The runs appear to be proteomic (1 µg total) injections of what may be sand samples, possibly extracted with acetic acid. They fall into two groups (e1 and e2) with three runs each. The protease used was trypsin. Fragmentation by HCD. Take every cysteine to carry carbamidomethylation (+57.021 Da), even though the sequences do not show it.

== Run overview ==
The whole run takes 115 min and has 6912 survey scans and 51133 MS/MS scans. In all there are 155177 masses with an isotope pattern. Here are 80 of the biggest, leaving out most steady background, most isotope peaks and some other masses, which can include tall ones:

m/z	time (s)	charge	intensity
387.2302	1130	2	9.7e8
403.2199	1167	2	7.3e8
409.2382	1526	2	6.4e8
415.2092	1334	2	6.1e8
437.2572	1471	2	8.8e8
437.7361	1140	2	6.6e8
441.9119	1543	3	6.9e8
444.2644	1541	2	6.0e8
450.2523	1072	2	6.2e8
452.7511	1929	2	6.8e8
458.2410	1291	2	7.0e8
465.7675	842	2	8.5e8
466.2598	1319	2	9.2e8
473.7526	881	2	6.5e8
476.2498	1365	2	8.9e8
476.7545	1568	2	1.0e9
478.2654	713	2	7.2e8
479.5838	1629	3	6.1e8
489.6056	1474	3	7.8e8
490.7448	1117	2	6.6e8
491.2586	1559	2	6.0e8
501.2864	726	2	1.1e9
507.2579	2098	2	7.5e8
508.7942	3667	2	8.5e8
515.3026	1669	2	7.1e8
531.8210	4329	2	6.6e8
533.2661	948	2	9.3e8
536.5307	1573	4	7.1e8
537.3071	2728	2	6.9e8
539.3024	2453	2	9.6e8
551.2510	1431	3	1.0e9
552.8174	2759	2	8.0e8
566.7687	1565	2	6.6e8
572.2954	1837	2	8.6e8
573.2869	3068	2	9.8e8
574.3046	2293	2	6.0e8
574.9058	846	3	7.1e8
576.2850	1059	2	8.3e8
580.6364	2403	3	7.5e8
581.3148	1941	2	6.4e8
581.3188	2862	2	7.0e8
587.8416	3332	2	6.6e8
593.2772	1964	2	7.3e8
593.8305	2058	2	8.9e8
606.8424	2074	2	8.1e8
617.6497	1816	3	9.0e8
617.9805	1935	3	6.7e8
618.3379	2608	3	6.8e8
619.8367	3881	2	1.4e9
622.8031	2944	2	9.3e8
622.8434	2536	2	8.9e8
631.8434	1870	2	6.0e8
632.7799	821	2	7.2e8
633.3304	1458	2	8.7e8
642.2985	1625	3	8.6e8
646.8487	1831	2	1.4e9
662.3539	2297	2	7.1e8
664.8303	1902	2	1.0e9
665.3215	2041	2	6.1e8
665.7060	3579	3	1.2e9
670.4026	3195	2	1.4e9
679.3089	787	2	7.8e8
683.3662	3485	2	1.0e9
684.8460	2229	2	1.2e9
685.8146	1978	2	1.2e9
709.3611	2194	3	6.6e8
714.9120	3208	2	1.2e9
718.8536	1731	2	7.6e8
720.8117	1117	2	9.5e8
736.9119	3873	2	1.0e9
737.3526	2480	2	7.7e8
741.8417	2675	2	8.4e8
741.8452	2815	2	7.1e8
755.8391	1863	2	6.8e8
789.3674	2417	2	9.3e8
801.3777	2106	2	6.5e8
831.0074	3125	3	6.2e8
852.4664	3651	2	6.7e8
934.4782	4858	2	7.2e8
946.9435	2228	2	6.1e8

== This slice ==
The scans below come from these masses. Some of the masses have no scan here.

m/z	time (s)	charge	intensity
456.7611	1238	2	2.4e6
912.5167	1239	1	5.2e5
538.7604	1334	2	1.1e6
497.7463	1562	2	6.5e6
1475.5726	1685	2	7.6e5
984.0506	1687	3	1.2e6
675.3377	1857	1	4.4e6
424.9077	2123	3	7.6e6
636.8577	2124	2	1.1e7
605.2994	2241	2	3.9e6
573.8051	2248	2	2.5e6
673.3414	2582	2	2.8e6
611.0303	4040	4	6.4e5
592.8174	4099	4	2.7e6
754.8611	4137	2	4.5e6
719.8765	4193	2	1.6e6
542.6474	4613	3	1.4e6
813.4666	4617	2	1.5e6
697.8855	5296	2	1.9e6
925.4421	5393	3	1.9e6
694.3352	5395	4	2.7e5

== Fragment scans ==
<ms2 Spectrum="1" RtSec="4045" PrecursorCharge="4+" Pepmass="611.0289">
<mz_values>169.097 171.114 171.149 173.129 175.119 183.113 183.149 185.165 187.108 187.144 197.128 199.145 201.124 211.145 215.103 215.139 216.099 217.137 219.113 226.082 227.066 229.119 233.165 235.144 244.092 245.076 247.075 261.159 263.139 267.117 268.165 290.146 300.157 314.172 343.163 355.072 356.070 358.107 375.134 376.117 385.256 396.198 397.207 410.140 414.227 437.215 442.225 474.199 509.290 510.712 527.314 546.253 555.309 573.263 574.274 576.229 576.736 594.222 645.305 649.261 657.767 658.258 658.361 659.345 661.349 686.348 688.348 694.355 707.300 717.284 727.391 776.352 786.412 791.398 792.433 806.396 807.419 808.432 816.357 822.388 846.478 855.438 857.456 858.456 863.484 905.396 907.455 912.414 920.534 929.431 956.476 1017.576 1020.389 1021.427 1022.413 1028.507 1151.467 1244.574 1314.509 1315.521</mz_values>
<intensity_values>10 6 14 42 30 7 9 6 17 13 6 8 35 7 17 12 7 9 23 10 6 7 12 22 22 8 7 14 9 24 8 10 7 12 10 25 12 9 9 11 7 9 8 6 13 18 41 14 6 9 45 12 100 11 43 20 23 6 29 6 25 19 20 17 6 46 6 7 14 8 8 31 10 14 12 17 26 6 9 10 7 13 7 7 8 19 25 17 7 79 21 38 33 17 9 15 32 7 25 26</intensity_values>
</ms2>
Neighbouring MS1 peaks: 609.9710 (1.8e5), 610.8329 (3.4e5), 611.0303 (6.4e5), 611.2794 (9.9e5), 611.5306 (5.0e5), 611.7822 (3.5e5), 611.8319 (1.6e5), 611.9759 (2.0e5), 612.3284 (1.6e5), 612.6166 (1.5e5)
Peptide call: RGPMLMQDVVYMDEMAHFDR (very high, 99%)
Assigned peaks: 175.12 [y1]; 219.11 [y3 2+]; 290.15 [y2]; 314.17 [internal DVV]; 343.16 [internal QDV]; 358.11 [internal MDE-H2O]; 375.13 [internal MQD]; 376.12 [internal MDE]; 410.14 [internal YMD]; 414.23 [a4]; 437.22 [y3]; 442.23 [b4]; 474.20 [internal MQDV]; 510.71 [y8 2+]; 527.31 [a5]; 555.31 [b5]; 574.27 [y4]; 576.23 [y9 2+]; 576.74 [y9 2+ isotope]; 645.31 [y5]; 649.26 [y10-NH3 2+]; 657.77 [y10 2+]; 686.35 [b6]; 707.30 [y11 2+]; 776.35 [y6]; 905.40 [y7]; 912.41 [b8-NH3]; 929.43 [b8]; 1028.51 [b9]; 1151.47 [y9]; 1314.51 [y10]; 1315.52 [y10 isotope]

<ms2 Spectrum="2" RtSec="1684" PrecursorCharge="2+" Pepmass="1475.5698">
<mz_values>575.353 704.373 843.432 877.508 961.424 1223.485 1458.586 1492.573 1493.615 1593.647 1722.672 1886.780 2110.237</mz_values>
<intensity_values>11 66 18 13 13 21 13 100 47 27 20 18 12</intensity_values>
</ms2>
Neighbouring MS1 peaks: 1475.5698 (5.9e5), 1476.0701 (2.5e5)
Peptide call: YEGCGGNVNNYETPGDCGQNCNVDEK (low, 60%)
Assigned peaks: 1223.49 [y10]; 1458.59 [b13]; 1492.57 [y13]; 1593.65 [y14]; 1722.67 [y15]

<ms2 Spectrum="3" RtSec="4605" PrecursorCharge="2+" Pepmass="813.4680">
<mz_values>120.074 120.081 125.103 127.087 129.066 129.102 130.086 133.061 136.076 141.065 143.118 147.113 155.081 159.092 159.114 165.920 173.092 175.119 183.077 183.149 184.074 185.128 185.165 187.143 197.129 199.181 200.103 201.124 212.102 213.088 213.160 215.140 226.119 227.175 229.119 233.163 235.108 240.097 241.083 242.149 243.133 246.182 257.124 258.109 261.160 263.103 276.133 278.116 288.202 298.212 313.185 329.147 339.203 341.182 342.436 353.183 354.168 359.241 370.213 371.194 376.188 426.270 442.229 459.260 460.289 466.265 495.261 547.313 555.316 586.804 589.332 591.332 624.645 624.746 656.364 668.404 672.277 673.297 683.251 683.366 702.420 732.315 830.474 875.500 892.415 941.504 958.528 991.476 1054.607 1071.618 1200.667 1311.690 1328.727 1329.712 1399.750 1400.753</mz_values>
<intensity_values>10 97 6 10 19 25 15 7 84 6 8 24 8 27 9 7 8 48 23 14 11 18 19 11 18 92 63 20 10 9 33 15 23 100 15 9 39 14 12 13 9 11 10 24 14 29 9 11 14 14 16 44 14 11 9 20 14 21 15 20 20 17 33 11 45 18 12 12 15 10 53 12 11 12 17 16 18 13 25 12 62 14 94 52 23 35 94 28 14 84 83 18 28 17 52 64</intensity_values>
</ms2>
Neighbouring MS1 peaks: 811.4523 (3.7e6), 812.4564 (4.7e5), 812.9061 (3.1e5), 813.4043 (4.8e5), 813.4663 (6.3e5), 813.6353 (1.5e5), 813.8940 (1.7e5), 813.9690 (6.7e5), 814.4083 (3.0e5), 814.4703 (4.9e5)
Peptide call: LLAQELQQLETALR (very high, 99%)
Assigned peaks: 155.08 [internal TA-H2O]; 173.09 [internal TA]; 175.12 [y1]; 185.13 [internal LA]; 199.18 [a2]; 200.10 [internal AQ]; 215.14 [internal EL-CO]; 227.18 [b2]; 240.10 [internal QE-H2O]; 242.15 [internal LQ]; 243.13 [internal EL]; 257.12 [internal QQ]; 258.11 [internal QE]; 288.20 [y2]; 298.21 [b3]; 313.19 [internal LAQ]; 329.15 [internal AQE]; 353.18 [internal QEL-H2O]; 359.24 [y3]; 371.19 [internal QEL]; 426.27 [b4]; 442.23 [internal LAQE]; 460.29 [y4]; 555.32 [b5]; 589.33 [y5]; 668.40 [b6]; 702.42 [y6]; 830.47 [y7]; 941.50 [y8-NH3]; 958.53 [y8]; 1054.61 [y9-NH3]; 1071.62 [y9]; 1200.67 [y10]; 1311.69 [y11-NH3]; 1328.73 [y11]; 1399.75 [y12]; 1400.75 [y12 isotope]

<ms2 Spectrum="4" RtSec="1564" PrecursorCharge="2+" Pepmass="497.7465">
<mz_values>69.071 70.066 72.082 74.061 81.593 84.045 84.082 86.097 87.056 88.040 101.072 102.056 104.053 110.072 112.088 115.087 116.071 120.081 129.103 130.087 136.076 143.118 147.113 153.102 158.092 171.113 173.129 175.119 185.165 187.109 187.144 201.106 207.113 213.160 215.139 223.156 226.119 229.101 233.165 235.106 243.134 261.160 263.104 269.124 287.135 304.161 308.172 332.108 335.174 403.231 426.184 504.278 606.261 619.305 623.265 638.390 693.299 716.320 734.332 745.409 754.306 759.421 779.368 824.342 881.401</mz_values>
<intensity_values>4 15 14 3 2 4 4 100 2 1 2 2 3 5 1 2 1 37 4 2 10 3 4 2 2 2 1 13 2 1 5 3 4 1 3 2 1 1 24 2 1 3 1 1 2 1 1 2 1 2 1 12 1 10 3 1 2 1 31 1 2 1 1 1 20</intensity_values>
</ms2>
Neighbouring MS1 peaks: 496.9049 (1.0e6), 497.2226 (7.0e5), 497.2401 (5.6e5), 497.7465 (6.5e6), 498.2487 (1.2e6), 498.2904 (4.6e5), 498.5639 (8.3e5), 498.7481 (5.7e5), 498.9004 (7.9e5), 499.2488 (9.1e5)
Peptide call: IFDDTVER (very high, 99%)
Assigned peaks: 72.08 [immonium V]; 74.06 [immonium T]; 84.05 [immonium E-H2O]; 86.10 [immonium L/I]; 88.04 [immonium D]; 102.06 [immonium E]; 112.09 [immonium R-NH3]; 120.08 [immonium F]; 158.09 [y1-NH3]; 175.12 [y1]; 233.17 [a2]; 235.11 [internal FD-CO]; 261.16 [b2]; 263.10 [internal FD]; 287.14 [y2-NH3]; 304.16 [y2]; 332.11 [internal DDT]; 403.23 [y3]; 504.28 [y4]; 619.31 [y5]; 716.32 [y6-H2O]; 734.33 [y6]; 881.40 [y7]

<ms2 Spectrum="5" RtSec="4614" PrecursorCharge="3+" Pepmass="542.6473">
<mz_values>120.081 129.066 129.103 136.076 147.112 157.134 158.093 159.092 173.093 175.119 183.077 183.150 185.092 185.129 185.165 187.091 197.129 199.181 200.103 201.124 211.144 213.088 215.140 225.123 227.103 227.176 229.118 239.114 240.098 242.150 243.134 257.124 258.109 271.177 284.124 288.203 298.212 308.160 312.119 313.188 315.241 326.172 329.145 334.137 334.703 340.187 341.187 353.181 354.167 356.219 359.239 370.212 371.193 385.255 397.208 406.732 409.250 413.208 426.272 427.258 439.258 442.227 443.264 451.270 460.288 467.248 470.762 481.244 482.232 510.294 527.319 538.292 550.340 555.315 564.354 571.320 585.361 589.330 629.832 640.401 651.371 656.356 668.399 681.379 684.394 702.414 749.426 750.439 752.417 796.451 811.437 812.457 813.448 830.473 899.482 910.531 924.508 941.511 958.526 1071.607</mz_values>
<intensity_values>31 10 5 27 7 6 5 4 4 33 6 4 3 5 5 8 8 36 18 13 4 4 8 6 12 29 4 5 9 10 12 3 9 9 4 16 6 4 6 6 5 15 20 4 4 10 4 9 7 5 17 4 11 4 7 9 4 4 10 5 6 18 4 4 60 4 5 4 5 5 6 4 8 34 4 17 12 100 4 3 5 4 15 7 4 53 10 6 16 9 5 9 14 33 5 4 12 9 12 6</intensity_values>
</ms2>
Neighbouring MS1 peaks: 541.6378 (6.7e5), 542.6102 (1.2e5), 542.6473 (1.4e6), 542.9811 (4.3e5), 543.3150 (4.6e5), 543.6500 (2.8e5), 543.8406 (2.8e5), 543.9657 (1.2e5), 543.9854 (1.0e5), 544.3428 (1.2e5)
Same neutral mass as scan 3, in a different charge state and at about the same time. The peaks in common include that scan's y2, y3, y4, y5, y6, y7, y8 and y9.
Peptide call: LLAQELQQLETALR (very high, 99%)
Assigned peaks: 157.13 [internal LA-CO]; 158.09 [y1-NH3]; 173.09 [internal TA]; 175.12 [y1]; 185.13 [internal LA]; 199.18 [a2]; 200.10 [internal AQ]; 215.14 [internal EL-CO]; 225.12 [internal EL-H2O]; 227.18 [b2]; 240.10 [internal QE-H2O]; 242.15 [internal LQ]; 243.13 [internal EL]; 257.12 [internal QQ]; 258.11 [internal QE]; 271.18 [y2-NH3]; 288.20 [y2]; 298.21 [b3]; 313.19 [internal LAQ]; 329.15 [internal AQE]; 353.18 [internal QEL-H2O]; 359.24 [y3]; 371.19 [internal QEL]; 406.73 [y7-H2O 2+]; 409.25 [b4-NH3]; 426.27 [b4]; 442.23 [internal LAQE]; 443.26 [y4-NH3]; 460.29 [y4]; 470.76 [y8-H2O 2+]; 527.32 [a5]; 538.29 [b5-NH3]; 555.32 [b5]; 571.32 [y5-H2O]; 589.33 [y5]; 640.40 [a6]; 651.37 [b6-NH3]; 656.36 [y11-NH3 2+]; 668.40 [b6]; 684.39 [y6-H2O]; 702.41 [y6]; 796.45 [b7]; 812.46 [y7-H2O]; 813.45 [y7-NH3]; 830.47 [y7]; 924.51 [b8]; 941.51 [y8-NH3]; 958.53 [y8]; 1071.61 [y9]

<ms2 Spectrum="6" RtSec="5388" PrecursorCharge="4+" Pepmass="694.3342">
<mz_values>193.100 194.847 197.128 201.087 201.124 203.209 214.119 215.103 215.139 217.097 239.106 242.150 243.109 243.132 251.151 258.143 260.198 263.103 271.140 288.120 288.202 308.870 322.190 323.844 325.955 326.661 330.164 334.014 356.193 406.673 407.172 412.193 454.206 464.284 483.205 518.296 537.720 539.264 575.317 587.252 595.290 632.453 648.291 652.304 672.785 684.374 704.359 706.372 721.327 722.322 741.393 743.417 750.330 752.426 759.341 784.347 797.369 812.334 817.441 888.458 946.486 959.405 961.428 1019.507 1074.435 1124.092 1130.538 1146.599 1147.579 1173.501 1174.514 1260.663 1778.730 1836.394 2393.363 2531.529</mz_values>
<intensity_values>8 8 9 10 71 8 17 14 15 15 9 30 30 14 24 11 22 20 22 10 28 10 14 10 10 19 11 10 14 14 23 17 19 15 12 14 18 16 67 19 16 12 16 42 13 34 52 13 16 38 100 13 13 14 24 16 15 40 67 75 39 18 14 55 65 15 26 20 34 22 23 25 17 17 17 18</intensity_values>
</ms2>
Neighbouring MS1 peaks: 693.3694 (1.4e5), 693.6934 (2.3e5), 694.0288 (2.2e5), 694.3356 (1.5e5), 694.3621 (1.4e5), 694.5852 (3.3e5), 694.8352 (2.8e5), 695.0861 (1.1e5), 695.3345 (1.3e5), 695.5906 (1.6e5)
Peptide call: LHATDNCFDVVNGALQMFGGYGFLK (very high, 99%)
Assigned peaks: 214.12 [internal VN]; 215.10 [internal DV]; 242.15 [internal LQ]; 243.11 [internal NGA]; 251.15 [b2]; 260.20 [y2]; 263.10 [internal FD]; 271.14 [internal VNG]; 288.12 [internal ATD]; 322.19 [b3]; 326.66 [b6 2+]; 356.19 [internal NGAL]; 406.67 [b7 2+]; 464.28 [y4]; 537.72 [b9 2+]; 587.25 [b10 2+]; 652.30 [b6]; 684.37 [y6]; 722.32 [b13 2+]; 741.39 [y7]; 784.35 [a7]; 812.33 [b7]; 888.46 [y8]; 959.41 [b8]; 1019.51 [y9]; 1074.44 [b9]; 1130.54 [y10-NH3]; 1147.58 [y10]; 1173.50 [b10]; 1174.51 [b10 isotope]; 1260.66 [y11]

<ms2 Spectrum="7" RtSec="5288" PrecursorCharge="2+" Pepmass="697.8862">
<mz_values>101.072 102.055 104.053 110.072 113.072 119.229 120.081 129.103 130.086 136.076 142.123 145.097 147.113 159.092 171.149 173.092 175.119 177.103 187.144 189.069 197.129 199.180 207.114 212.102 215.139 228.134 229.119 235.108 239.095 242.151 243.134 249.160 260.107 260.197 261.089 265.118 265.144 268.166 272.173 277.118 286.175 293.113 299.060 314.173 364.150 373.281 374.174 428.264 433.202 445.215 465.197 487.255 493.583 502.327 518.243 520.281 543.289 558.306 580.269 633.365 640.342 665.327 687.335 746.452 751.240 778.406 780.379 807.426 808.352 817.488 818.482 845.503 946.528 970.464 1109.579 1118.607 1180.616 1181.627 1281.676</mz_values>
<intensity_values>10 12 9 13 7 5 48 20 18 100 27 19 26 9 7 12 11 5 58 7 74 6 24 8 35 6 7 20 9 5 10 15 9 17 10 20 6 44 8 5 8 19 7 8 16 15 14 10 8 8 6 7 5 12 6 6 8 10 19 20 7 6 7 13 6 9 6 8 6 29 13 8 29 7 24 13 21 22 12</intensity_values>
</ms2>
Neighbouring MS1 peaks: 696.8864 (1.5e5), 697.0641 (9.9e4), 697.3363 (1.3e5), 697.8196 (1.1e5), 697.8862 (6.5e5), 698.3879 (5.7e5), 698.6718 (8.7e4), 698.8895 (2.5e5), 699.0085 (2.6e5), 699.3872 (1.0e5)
Peptide call: ITAYEALMELIK (very high, 99%)
Assigned peaks: 102.06 [immonium E]; 104.05 [immonium M]; 129.10 [y1-H2O]; 130.09 [y1-NH3]; 136.08 [immonium Y]; 145.10 [internal TA-CO]; 147.11 [y1]; 173.09 [internal TA]; 187.14 [a2]; 197.13 [b2-H2O]; 207.11 [internal AY-CO]; 215.14 [b2]; 235.11 [internal AY]; 243.13 [internal EL]; 260.20 [y2]; 261.09 [internal ME]; 265.12 [internal YE-CO]; 268.17 [b3-H2O]; 286.18 [b3]; 293.11 [internal YE]; 314.17 [internal EAL]; 364.15 [internal AYE]; 373.28 [y3]; 374.17 [internal LME]; 445.22 [internal EALM]; 465.20 [internal TAYE]; 502.33 [y4]; 633.37 [y5]; 746.45 [y6]; 817.49 [y7]; 946.53 [y8]; 1109.58 [y9]; 1180.62 [y10]; 1181.63 [y10 isotope]; 1281.68 [y11]
Another precursor seems to contribute: GMAMNLDVDNVGVVVFGNDK/3 at m/z 698.67, with 189.07 [b2]; 260.11 [b3]; 433.20 [y4]; 580.27 [y5]; 778.41 [y7]

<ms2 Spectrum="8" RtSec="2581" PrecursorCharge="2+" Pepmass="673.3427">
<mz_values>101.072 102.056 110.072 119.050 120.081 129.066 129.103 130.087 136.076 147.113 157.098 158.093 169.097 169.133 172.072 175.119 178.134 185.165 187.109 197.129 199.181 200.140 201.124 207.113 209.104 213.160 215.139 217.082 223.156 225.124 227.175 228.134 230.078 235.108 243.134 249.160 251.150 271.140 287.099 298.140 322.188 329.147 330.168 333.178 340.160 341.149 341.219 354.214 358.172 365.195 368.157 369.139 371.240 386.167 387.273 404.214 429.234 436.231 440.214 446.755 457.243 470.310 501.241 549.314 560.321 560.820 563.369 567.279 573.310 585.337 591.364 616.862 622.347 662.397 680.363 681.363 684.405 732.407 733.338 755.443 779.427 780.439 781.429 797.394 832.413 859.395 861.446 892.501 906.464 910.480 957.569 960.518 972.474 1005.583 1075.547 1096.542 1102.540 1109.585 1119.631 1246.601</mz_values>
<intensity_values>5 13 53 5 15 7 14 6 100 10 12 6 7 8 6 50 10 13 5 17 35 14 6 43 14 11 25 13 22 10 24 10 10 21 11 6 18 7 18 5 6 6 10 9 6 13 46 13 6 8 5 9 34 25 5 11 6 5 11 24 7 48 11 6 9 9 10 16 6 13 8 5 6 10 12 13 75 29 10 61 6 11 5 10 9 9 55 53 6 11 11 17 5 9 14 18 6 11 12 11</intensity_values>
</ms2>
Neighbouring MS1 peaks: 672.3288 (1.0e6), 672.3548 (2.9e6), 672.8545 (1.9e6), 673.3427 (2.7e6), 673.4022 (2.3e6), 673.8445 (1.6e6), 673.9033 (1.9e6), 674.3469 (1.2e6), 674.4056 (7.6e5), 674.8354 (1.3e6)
Peptide call: VGNDVEFDVPVR (very high, 99%)
Assigned peaks: 102.06 [immonium E]; 120.08 [immonium F]; 129.10 [a2]; 157.10 [b2]; 158.09 [y1-NH3]; 175.12 [y1]; 271.14 [b3]; 287.10 [internal GND]; 329.15 [internal NDV]; 354.21 [y3-NH3]; 358.17 [a4]; 368.16 [b4-H2O]; 369.14 [b4-NH3]; 371.24 [y3]; 386.17 [b4]; 470.31 [y4]; 585.34 [y5]; 732.41 [y6]; 861.45 [y7]; 960.52 [y8]; 1075.55 [y9]; 1246.60 [y11]
Another precursor seems to contribute: LINLHAPAEVLR/2 at m/z 673.40, with 227.18 [b2]; 341.22 [b3]; 387.27 [y3]; 591.36 [b5]; 662.40 [b6]; 684.41 [y6]; 755.44 [y7]; 892.50 [y8]; 1005.58 [y9]; 1119.63 [y10]

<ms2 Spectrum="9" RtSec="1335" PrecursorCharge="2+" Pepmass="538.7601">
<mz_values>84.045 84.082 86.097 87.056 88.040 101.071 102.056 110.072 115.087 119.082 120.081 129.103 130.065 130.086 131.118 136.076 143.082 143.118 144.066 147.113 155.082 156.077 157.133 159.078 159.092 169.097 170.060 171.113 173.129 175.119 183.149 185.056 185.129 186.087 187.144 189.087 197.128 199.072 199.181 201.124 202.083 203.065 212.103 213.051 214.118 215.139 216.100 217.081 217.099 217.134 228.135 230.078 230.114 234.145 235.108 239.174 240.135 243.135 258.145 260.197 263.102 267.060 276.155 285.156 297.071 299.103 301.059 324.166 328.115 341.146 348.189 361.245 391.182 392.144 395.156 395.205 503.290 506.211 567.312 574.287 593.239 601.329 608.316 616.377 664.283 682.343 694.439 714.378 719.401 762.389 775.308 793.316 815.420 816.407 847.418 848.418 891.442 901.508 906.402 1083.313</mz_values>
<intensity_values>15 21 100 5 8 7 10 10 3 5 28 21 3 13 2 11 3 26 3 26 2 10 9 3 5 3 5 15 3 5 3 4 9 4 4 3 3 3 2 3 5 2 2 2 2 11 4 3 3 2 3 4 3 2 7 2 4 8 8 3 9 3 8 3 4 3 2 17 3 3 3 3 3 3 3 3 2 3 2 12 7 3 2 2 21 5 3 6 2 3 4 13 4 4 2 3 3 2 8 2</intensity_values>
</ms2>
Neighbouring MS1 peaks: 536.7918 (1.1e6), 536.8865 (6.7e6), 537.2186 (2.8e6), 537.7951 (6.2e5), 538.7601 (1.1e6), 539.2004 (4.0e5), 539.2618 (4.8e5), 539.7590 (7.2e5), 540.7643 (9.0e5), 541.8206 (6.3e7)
Peptide call: GLLEASDDEK (very high, 99%)
Assigned peaks: 84.05 [immonium E-H2O]; 84.08 [immonium K-NH3]; 86.10 [immonium L/I]; 88.04 [immonium D]; 102.06 [immonium E]; 129.10 [y1-H2O]; 130.09 [y1-NH3]; 143.12 [a2]; 147.11 [y1]; 171.11 [b2]; 258.15 [y2-H2O]; 276.16 [y2]; 391.18 [y3]; 506.21 [y4]; 593.24 [y5]; 664.28 [y6]; 775.31 [y7-H2O]; 793.32 [y7]; 906.40 [y8]

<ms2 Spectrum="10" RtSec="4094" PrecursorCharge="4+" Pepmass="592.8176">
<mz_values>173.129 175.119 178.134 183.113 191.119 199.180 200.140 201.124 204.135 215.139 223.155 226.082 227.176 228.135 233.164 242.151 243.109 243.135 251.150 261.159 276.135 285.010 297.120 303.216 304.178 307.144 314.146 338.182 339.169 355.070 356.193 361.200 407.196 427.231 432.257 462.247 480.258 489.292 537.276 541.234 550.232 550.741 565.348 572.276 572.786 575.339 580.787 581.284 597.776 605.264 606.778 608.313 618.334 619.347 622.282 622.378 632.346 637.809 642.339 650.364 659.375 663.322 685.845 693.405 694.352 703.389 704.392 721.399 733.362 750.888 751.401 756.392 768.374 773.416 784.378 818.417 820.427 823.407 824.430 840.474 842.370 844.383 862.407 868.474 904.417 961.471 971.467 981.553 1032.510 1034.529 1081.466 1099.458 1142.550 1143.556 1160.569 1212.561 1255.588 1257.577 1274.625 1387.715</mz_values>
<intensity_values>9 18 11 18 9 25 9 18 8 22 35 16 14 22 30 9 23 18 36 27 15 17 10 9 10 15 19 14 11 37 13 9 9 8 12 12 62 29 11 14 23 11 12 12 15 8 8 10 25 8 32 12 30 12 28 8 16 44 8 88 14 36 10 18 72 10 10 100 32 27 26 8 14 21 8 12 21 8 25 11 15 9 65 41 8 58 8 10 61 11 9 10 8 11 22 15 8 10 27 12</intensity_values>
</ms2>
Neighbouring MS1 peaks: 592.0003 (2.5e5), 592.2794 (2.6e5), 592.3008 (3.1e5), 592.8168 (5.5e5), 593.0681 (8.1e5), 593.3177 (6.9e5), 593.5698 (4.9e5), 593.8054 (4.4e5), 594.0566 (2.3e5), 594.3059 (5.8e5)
Peptide call: HIATGLGAFLLNQAVEDEWRK (very high, 99%)
Assigned peaks: 199.18 [internal LL-CO]; 200.14 [internal LN-CO]; 223.16 [a2]; 227.18 [internal LL]; 228.14 [internal LN]; 233.16 [internal FL-CO]; 242.15 [internal LGA]; 243.11 [internal NQ]; 251.15 [b2]; 261.16 [internal FL]; 276.14 [internal GAF]; 303.22 [y2]; 304.18 [b3-H2O]; 314.15 [internal NQA]; 356.19 [internal LNQ]; 361.20 [b8 2+]; 427.23 [internal LNQA]; 462.25 [b5-H2O]; 480.26 [b5]; 489.29 [y3]; 572.28 [y9-NH3 2+]; 575.34 [b6-H2O]; 580.79 [y9 2+]; 581.28 [y9 2+ isotope]; 618.33 [y4]; 632.35 [b7-H2O]; 637.81 [y10 2+]; 650.36 [b7]; 685.85 [y11-NH3 2+]; 693.41 [a8]; 694.35 [y11 2+]; 703.39 [b8-H2O]; 704.39 [b14 2+]; 721.40 [b8]; 733.36 [y5]; 750.89 [y12 2+]; 824.43 [y13 2+]; 840.47 [a9]; 844.38 [y6-H2O]; 862.41 [y6]; 868.47 [b9]; 961.47 [y7]; 981.55 [b10]; 1032.51 [y8]; 1142.55 [y9-H2O]; 1143.56 [y9-NH3]; 1160.57 [y9]; 1257.58 [y10-NH3]; 1274.63 [y10]; 1387.72 [y11]

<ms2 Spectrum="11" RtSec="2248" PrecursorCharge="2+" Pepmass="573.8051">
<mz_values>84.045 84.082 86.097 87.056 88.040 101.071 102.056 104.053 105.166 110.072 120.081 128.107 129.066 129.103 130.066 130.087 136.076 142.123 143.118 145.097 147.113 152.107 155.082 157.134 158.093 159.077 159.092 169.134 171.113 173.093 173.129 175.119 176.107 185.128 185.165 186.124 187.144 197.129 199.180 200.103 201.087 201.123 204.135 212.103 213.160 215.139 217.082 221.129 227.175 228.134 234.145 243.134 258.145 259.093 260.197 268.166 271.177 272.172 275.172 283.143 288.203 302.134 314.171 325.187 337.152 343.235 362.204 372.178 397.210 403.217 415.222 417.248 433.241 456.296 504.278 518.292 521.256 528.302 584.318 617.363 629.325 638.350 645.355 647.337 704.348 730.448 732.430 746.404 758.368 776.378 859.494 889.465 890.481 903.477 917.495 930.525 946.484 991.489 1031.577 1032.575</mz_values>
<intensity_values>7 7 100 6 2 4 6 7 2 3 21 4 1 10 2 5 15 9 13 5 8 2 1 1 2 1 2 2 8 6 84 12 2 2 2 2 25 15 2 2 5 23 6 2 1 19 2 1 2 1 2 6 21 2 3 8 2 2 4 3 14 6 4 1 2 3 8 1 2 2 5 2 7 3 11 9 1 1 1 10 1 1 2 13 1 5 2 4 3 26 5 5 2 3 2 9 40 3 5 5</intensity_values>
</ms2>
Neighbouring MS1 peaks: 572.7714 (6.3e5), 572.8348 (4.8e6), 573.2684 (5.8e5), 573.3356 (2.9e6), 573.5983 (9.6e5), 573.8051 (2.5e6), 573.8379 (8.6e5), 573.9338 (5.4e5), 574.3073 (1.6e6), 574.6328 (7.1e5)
Peptide call: SLGLEETELR (very high, 99%)
Assigned peaks: 84.05 [immonium E-H2O]; 86.10 [immonium L/I]; 102.06 [immonium E]; 143.12 [internal LG-CO]; 158.09 [y1-NH3]; 171.11 [internal LG]; 173.13 [a2]; 175.12 [y1]; 201.12 [b2]; 215.14 [internal LE-CO]; 243.13 [internal LE]; 258.15 [b3]; 259.09 [internal EE]; 271.18 [y2-NH3]; 288.20 [y2]; 372.18 [internal LEE]; 417.25 [y3]; 518.29 [y4]; 647.34 [y5]; 758.37 [y6-H2O]; 776.38 [y6]; 889.47 [y7]; 946.48 [y8]

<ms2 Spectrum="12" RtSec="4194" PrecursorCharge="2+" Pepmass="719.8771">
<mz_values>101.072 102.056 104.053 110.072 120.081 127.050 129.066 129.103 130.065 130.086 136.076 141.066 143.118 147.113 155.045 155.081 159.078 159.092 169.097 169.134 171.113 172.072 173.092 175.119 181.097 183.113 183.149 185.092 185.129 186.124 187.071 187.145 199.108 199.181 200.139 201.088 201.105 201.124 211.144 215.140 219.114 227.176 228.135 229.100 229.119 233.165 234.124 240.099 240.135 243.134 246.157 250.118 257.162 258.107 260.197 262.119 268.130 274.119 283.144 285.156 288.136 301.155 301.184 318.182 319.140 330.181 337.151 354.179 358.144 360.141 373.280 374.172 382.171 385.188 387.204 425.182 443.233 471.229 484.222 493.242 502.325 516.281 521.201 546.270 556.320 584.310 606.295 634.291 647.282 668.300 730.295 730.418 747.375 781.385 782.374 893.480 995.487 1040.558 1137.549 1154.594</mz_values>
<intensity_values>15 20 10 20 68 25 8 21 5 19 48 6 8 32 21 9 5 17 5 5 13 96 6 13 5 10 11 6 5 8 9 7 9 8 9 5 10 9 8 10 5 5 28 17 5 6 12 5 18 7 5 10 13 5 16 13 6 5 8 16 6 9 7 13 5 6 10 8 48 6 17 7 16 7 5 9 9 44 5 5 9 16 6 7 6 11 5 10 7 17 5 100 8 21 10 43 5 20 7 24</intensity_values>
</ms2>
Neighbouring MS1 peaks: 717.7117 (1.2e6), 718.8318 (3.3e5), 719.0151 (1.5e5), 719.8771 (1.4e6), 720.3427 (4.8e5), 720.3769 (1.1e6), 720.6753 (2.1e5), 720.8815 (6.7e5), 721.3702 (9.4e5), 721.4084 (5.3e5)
Peptide call: GNINFYPMELLK (very high, 99%)
Assigned peaks: 102.06 [immonium E]; 104.05 [immonium M]; 120.08 [immonium F]; 129.10 [y1-H2O]; 130.09 [y1-NH3]; 136.08 [immonium Y]; 147.11 [y1]; 155.05 [b2-NH3]; 172.07 [b2]; 199.18 [internal LL-CO]; 200.14 [internal NI-CO]; 201.11 [internal PM-CO]; 215.14 [internal EL-CO]; 227.18 [internal LL]; 228.14 [internal NI]; 229.10 [internal PM]; 234.12 [internal NF-CO]; 243.13 [internal EL]; 257.16 [a3]; 260.20 [y2]; 262.12 [internal NF]; 268.13 [b3-NH3]; 285.16 [b3]; 358.14 [internal PME]; 373.28 [y3]; 382.17 [b4-NH3]; 425.18 [internal NFY]; 471.23 [internal PMEL]; 502.33 [y4]; 546.27 [b5]; 584.31 [internal PMELL]; 730.42 [y6]; 893.48 [y7]; 1040.56 [y8]; 1154.59 [y9]

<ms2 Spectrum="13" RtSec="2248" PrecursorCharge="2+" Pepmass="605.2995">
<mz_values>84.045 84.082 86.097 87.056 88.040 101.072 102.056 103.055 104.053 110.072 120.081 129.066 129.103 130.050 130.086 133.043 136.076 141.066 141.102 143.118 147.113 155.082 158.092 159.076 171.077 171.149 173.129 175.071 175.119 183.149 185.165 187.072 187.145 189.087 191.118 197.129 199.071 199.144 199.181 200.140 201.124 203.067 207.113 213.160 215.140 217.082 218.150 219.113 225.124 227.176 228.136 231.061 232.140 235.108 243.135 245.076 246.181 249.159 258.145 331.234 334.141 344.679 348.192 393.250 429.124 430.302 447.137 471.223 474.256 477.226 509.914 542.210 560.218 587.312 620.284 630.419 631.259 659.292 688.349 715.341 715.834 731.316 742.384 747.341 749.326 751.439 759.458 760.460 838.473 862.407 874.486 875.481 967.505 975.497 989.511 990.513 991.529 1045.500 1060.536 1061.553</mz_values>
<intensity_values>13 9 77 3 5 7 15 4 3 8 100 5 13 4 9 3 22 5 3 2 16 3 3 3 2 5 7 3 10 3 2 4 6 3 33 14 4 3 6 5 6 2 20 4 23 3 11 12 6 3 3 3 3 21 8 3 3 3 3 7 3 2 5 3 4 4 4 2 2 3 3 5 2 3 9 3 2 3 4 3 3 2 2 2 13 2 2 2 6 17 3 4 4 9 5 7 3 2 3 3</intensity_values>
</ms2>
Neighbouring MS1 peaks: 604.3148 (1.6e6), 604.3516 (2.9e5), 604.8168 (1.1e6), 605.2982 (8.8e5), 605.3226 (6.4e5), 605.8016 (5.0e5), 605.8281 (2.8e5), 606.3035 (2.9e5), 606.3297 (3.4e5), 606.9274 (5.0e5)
Peptide call: AYIIEMQEGR (very high, 99%)
Assigned peaks: 84.05 [immonium E-H2O]; 86.10 [immonium L/I]; 101.07 [immonium Q]; 102.06 [immonium E]; 104.05 [immonium M]; 136.08 [immonium Y]; 158.09 [y1-NH3]; 175.12 [y1]; 207.11 [a2]; 232.14 [y2]; 235.11 [b2]; 348.19 [b3]; 620.28 [y5]; 731.32 [y6-H2O]; 749.33 [y6]; 862.41 [y7]; 975.50 [y8]
Another precursor seems to contribute: FADDESIVIAK/2 at m/z 604.32, with 147.11 [y1]; 218.15 [y2]; 219.11 [b2]; 331.23 [y3]; 334.14 [b3]; 430.30 [y4]; 630.42 [y6]; 759.46 [y7]; 874.49 [y8]; 989.51 [y9]

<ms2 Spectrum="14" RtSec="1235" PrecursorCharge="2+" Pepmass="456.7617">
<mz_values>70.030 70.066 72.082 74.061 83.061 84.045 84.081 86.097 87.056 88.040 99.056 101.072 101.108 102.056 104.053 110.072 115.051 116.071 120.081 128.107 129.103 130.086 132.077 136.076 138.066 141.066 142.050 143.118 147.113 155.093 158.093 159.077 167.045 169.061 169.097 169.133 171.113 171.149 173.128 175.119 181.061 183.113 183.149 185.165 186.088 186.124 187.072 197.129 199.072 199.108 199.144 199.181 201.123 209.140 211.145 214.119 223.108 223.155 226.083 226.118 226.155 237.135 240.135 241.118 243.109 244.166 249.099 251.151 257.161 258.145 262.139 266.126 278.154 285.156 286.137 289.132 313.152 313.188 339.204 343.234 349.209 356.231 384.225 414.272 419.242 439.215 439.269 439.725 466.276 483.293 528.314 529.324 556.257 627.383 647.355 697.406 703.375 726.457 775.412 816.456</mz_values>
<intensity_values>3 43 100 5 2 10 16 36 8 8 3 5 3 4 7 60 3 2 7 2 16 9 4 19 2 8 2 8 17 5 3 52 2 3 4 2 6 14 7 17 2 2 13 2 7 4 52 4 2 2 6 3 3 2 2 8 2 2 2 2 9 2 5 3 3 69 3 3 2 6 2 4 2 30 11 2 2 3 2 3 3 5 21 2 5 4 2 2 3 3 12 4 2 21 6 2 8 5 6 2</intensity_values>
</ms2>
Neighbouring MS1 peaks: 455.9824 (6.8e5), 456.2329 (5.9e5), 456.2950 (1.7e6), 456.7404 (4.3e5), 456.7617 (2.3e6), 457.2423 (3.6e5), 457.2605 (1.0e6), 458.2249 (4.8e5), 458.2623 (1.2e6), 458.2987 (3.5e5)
Peptide call: DAVVNAVPK (very high, 99%)
Assigned peaks: 70.07 [immonium P]; 72.08 [immonium V]; 84.08 [immonium K-NH3]; 87.06 [immonium N]; 88.04 [a1]; 101.11 [immonium K]; 129.10 [y1-H2O]; 130.09 [y1-NH3]; 143.12 [internal AV-CO]; 147.11 [y1]; 158.09 [internal NA-CO]; 159.08 [a2]; 169.06 [b2-H2O]; 169.13 [internal VP-CO]; 171.11 [internal AV]; 171.15 [internal VV-CO]; 186.09 [internal NA]; 186.12 [internal VN-CO]; 187.07 [b2]; 197.13 [internal VP]; 199.14 [internal VV]; 214.12 [internal VN]; 226.16 [y2-H2O]; 244.17 [y2]; 258.15 [a3]; 285.16 [internal VNA]; 286.14 [b3]; 313.19 [internal VVN]; 343.23 [y3]; 384.23 [internal AVVN]; 414.27 [y4]; 528.31 [y5]; 627.38 [y6]; 726.46 [y7]

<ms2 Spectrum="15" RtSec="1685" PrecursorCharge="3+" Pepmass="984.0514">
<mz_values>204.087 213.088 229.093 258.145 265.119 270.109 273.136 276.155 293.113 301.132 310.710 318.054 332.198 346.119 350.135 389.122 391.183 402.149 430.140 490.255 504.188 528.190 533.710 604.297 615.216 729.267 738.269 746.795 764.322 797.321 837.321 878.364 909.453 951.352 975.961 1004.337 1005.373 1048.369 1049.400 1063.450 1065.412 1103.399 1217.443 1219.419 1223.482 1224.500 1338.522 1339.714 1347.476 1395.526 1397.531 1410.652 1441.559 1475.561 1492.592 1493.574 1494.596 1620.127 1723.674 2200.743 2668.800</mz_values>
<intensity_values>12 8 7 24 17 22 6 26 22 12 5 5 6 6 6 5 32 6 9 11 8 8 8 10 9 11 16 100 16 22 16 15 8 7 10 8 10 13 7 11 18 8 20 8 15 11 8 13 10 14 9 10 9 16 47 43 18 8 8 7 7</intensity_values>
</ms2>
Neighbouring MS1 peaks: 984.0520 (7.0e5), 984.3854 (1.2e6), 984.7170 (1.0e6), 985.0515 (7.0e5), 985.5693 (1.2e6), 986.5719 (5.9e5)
Peptide call: YEGCGGNVNNYETPGDCGQNCNVDEK (very high, 99%)
Assigned peaks: 229.09 [internal NN]; 258.15 [y2-H2O]; 265.12 [a2]; 270.11 [internal PGD]; 276.16 [y2]; 293.11 [b2]; 346.12 [internal CGQ]; 350.14 [b3]; 389.12 [internal NCN]; 391.18 [y3]; 430.14 [internal PGDC]; 490.26 [y4]; 604.30 [y5]; 615.22 [internal PGDCGQ]; 738.27 [y13-NH3 2+]; 746.80 [y13 2+]; 764.32 [y6]; 797.32 [y14 2+]; 837.32 [b8]; 878.36 [y7]; 951.35 [b9]; 1048.37 [b10-NH3]; 1063.45 [y9]; 1065.41 [b10]; 1223.48 [y10]; 1338.52 [y11]; 1395.53 [y12]; 1441.56 [b13-NH3]; 1475.56 [y13-NH3]; 1492.59 [y13]

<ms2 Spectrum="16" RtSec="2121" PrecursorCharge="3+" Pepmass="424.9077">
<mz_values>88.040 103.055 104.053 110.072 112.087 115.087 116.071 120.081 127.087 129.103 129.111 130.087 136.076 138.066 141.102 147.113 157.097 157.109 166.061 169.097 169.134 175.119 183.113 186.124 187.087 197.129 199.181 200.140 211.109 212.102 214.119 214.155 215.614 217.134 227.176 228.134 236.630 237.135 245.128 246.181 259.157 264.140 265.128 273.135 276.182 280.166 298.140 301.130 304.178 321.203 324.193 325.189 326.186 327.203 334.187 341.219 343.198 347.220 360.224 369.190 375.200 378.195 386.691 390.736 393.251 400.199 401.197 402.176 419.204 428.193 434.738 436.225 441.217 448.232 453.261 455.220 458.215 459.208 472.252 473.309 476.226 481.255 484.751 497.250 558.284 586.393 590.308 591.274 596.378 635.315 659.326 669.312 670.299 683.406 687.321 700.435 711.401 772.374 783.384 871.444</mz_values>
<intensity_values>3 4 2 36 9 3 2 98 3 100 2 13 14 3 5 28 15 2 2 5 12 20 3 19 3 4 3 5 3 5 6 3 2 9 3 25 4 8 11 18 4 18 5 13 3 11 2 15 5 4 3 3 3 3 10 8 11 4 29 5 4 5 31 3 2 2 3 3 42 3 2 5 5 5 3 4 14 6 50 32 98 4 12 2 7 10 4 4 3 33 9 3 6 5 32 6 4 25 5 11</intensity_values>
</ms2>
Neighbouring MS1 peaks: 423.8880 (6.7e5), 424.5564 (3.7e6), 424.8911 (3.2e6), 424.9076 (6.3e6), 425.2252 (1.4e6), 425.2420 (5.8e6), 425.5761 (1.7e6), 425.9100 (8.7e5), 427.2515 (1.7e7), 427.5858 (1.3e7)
Peptide call: RFDGPNIINVK (very high, 99%)
Assigned peaks: 88.04 [immonium D]; 112.09 [immonium R-NH3]; 120.08 [immonium F]; 129.10 [y1-H2O]; 130.09 [y1-NH3]; 147.11 [y1]; 246.18 [y2]; 276.18 [a2]; 304.18 [b2]; 325.19 [internal PNI]; 327.20 [internal INV]; 341.22 [internal NII]; 343.20 [y3-NH3]; 360.22 [y3]; 390.74 [y7-NH3 2+]; 401.20 [b3-H2O]; 402.18 [b3-NH3]; 419.20 [b3]; 448.23 [a4]; 458.22 [b4-H2O]; 473.31 [y4]; 476.23 [b4]; 586.39 [y5]; 659.33 [a6]; 669.31 [b6-H2O]; 670.30 [b6-NH3]; 683.41 [y6-NH3]; 687.32 [b6]; 700.44 [y6]; 783.38 [b7-NH3]
Another precursor seems to contribute: GVFPVHYPAER/3 at m/z 424.56, with 157.10 [b2]; 175.12 [y1]; 375.20 [y3]; 472.25 [y4]; 635.32 [y5]; 772.37 [y6]; 871.44 [y7]

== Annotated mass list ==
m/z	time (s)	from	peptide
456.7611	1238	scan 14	DAVVNAVPK
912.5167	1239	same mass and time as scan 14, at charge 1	DAVVNAVPK
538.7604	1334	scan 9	GLLEASDDEK
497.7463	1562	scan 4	IFDDTVER
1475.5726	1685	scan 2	YEGCGGNVNNYETPGDCGQNCNVDEK (uncertain)
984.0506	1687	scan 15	YEGCGGNVNNYETPGDCGQNCNVDEK
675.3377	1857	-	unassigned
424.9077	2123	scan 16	RFDGPNIINVK
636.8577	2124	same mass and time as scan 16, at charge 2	RFDGPNIINVK
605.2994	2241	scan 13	AYIIEMQEGR
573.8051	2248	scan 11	SLGLEETELR
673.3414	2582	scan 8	VGNDVEFDVPVR
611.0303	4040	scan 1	RGPMLMQDVVYMDEMAHFDR
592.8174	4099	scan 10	HIATGLGAFLLNQAVEDEWRK
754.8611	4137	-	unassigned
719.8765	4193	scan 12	GNINFYPMELLK
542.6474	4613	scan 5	LLAQELQQLETALR
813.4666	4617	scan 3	LLAQELQQLETALR
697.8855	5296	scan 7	ITAYEALMELIK
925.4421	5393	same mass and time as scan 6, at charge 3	LHATDNCFDVVNGALQMFGGYGFLK
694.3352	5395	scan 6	LHATDNCFDVVNGALQMFGGYGFLK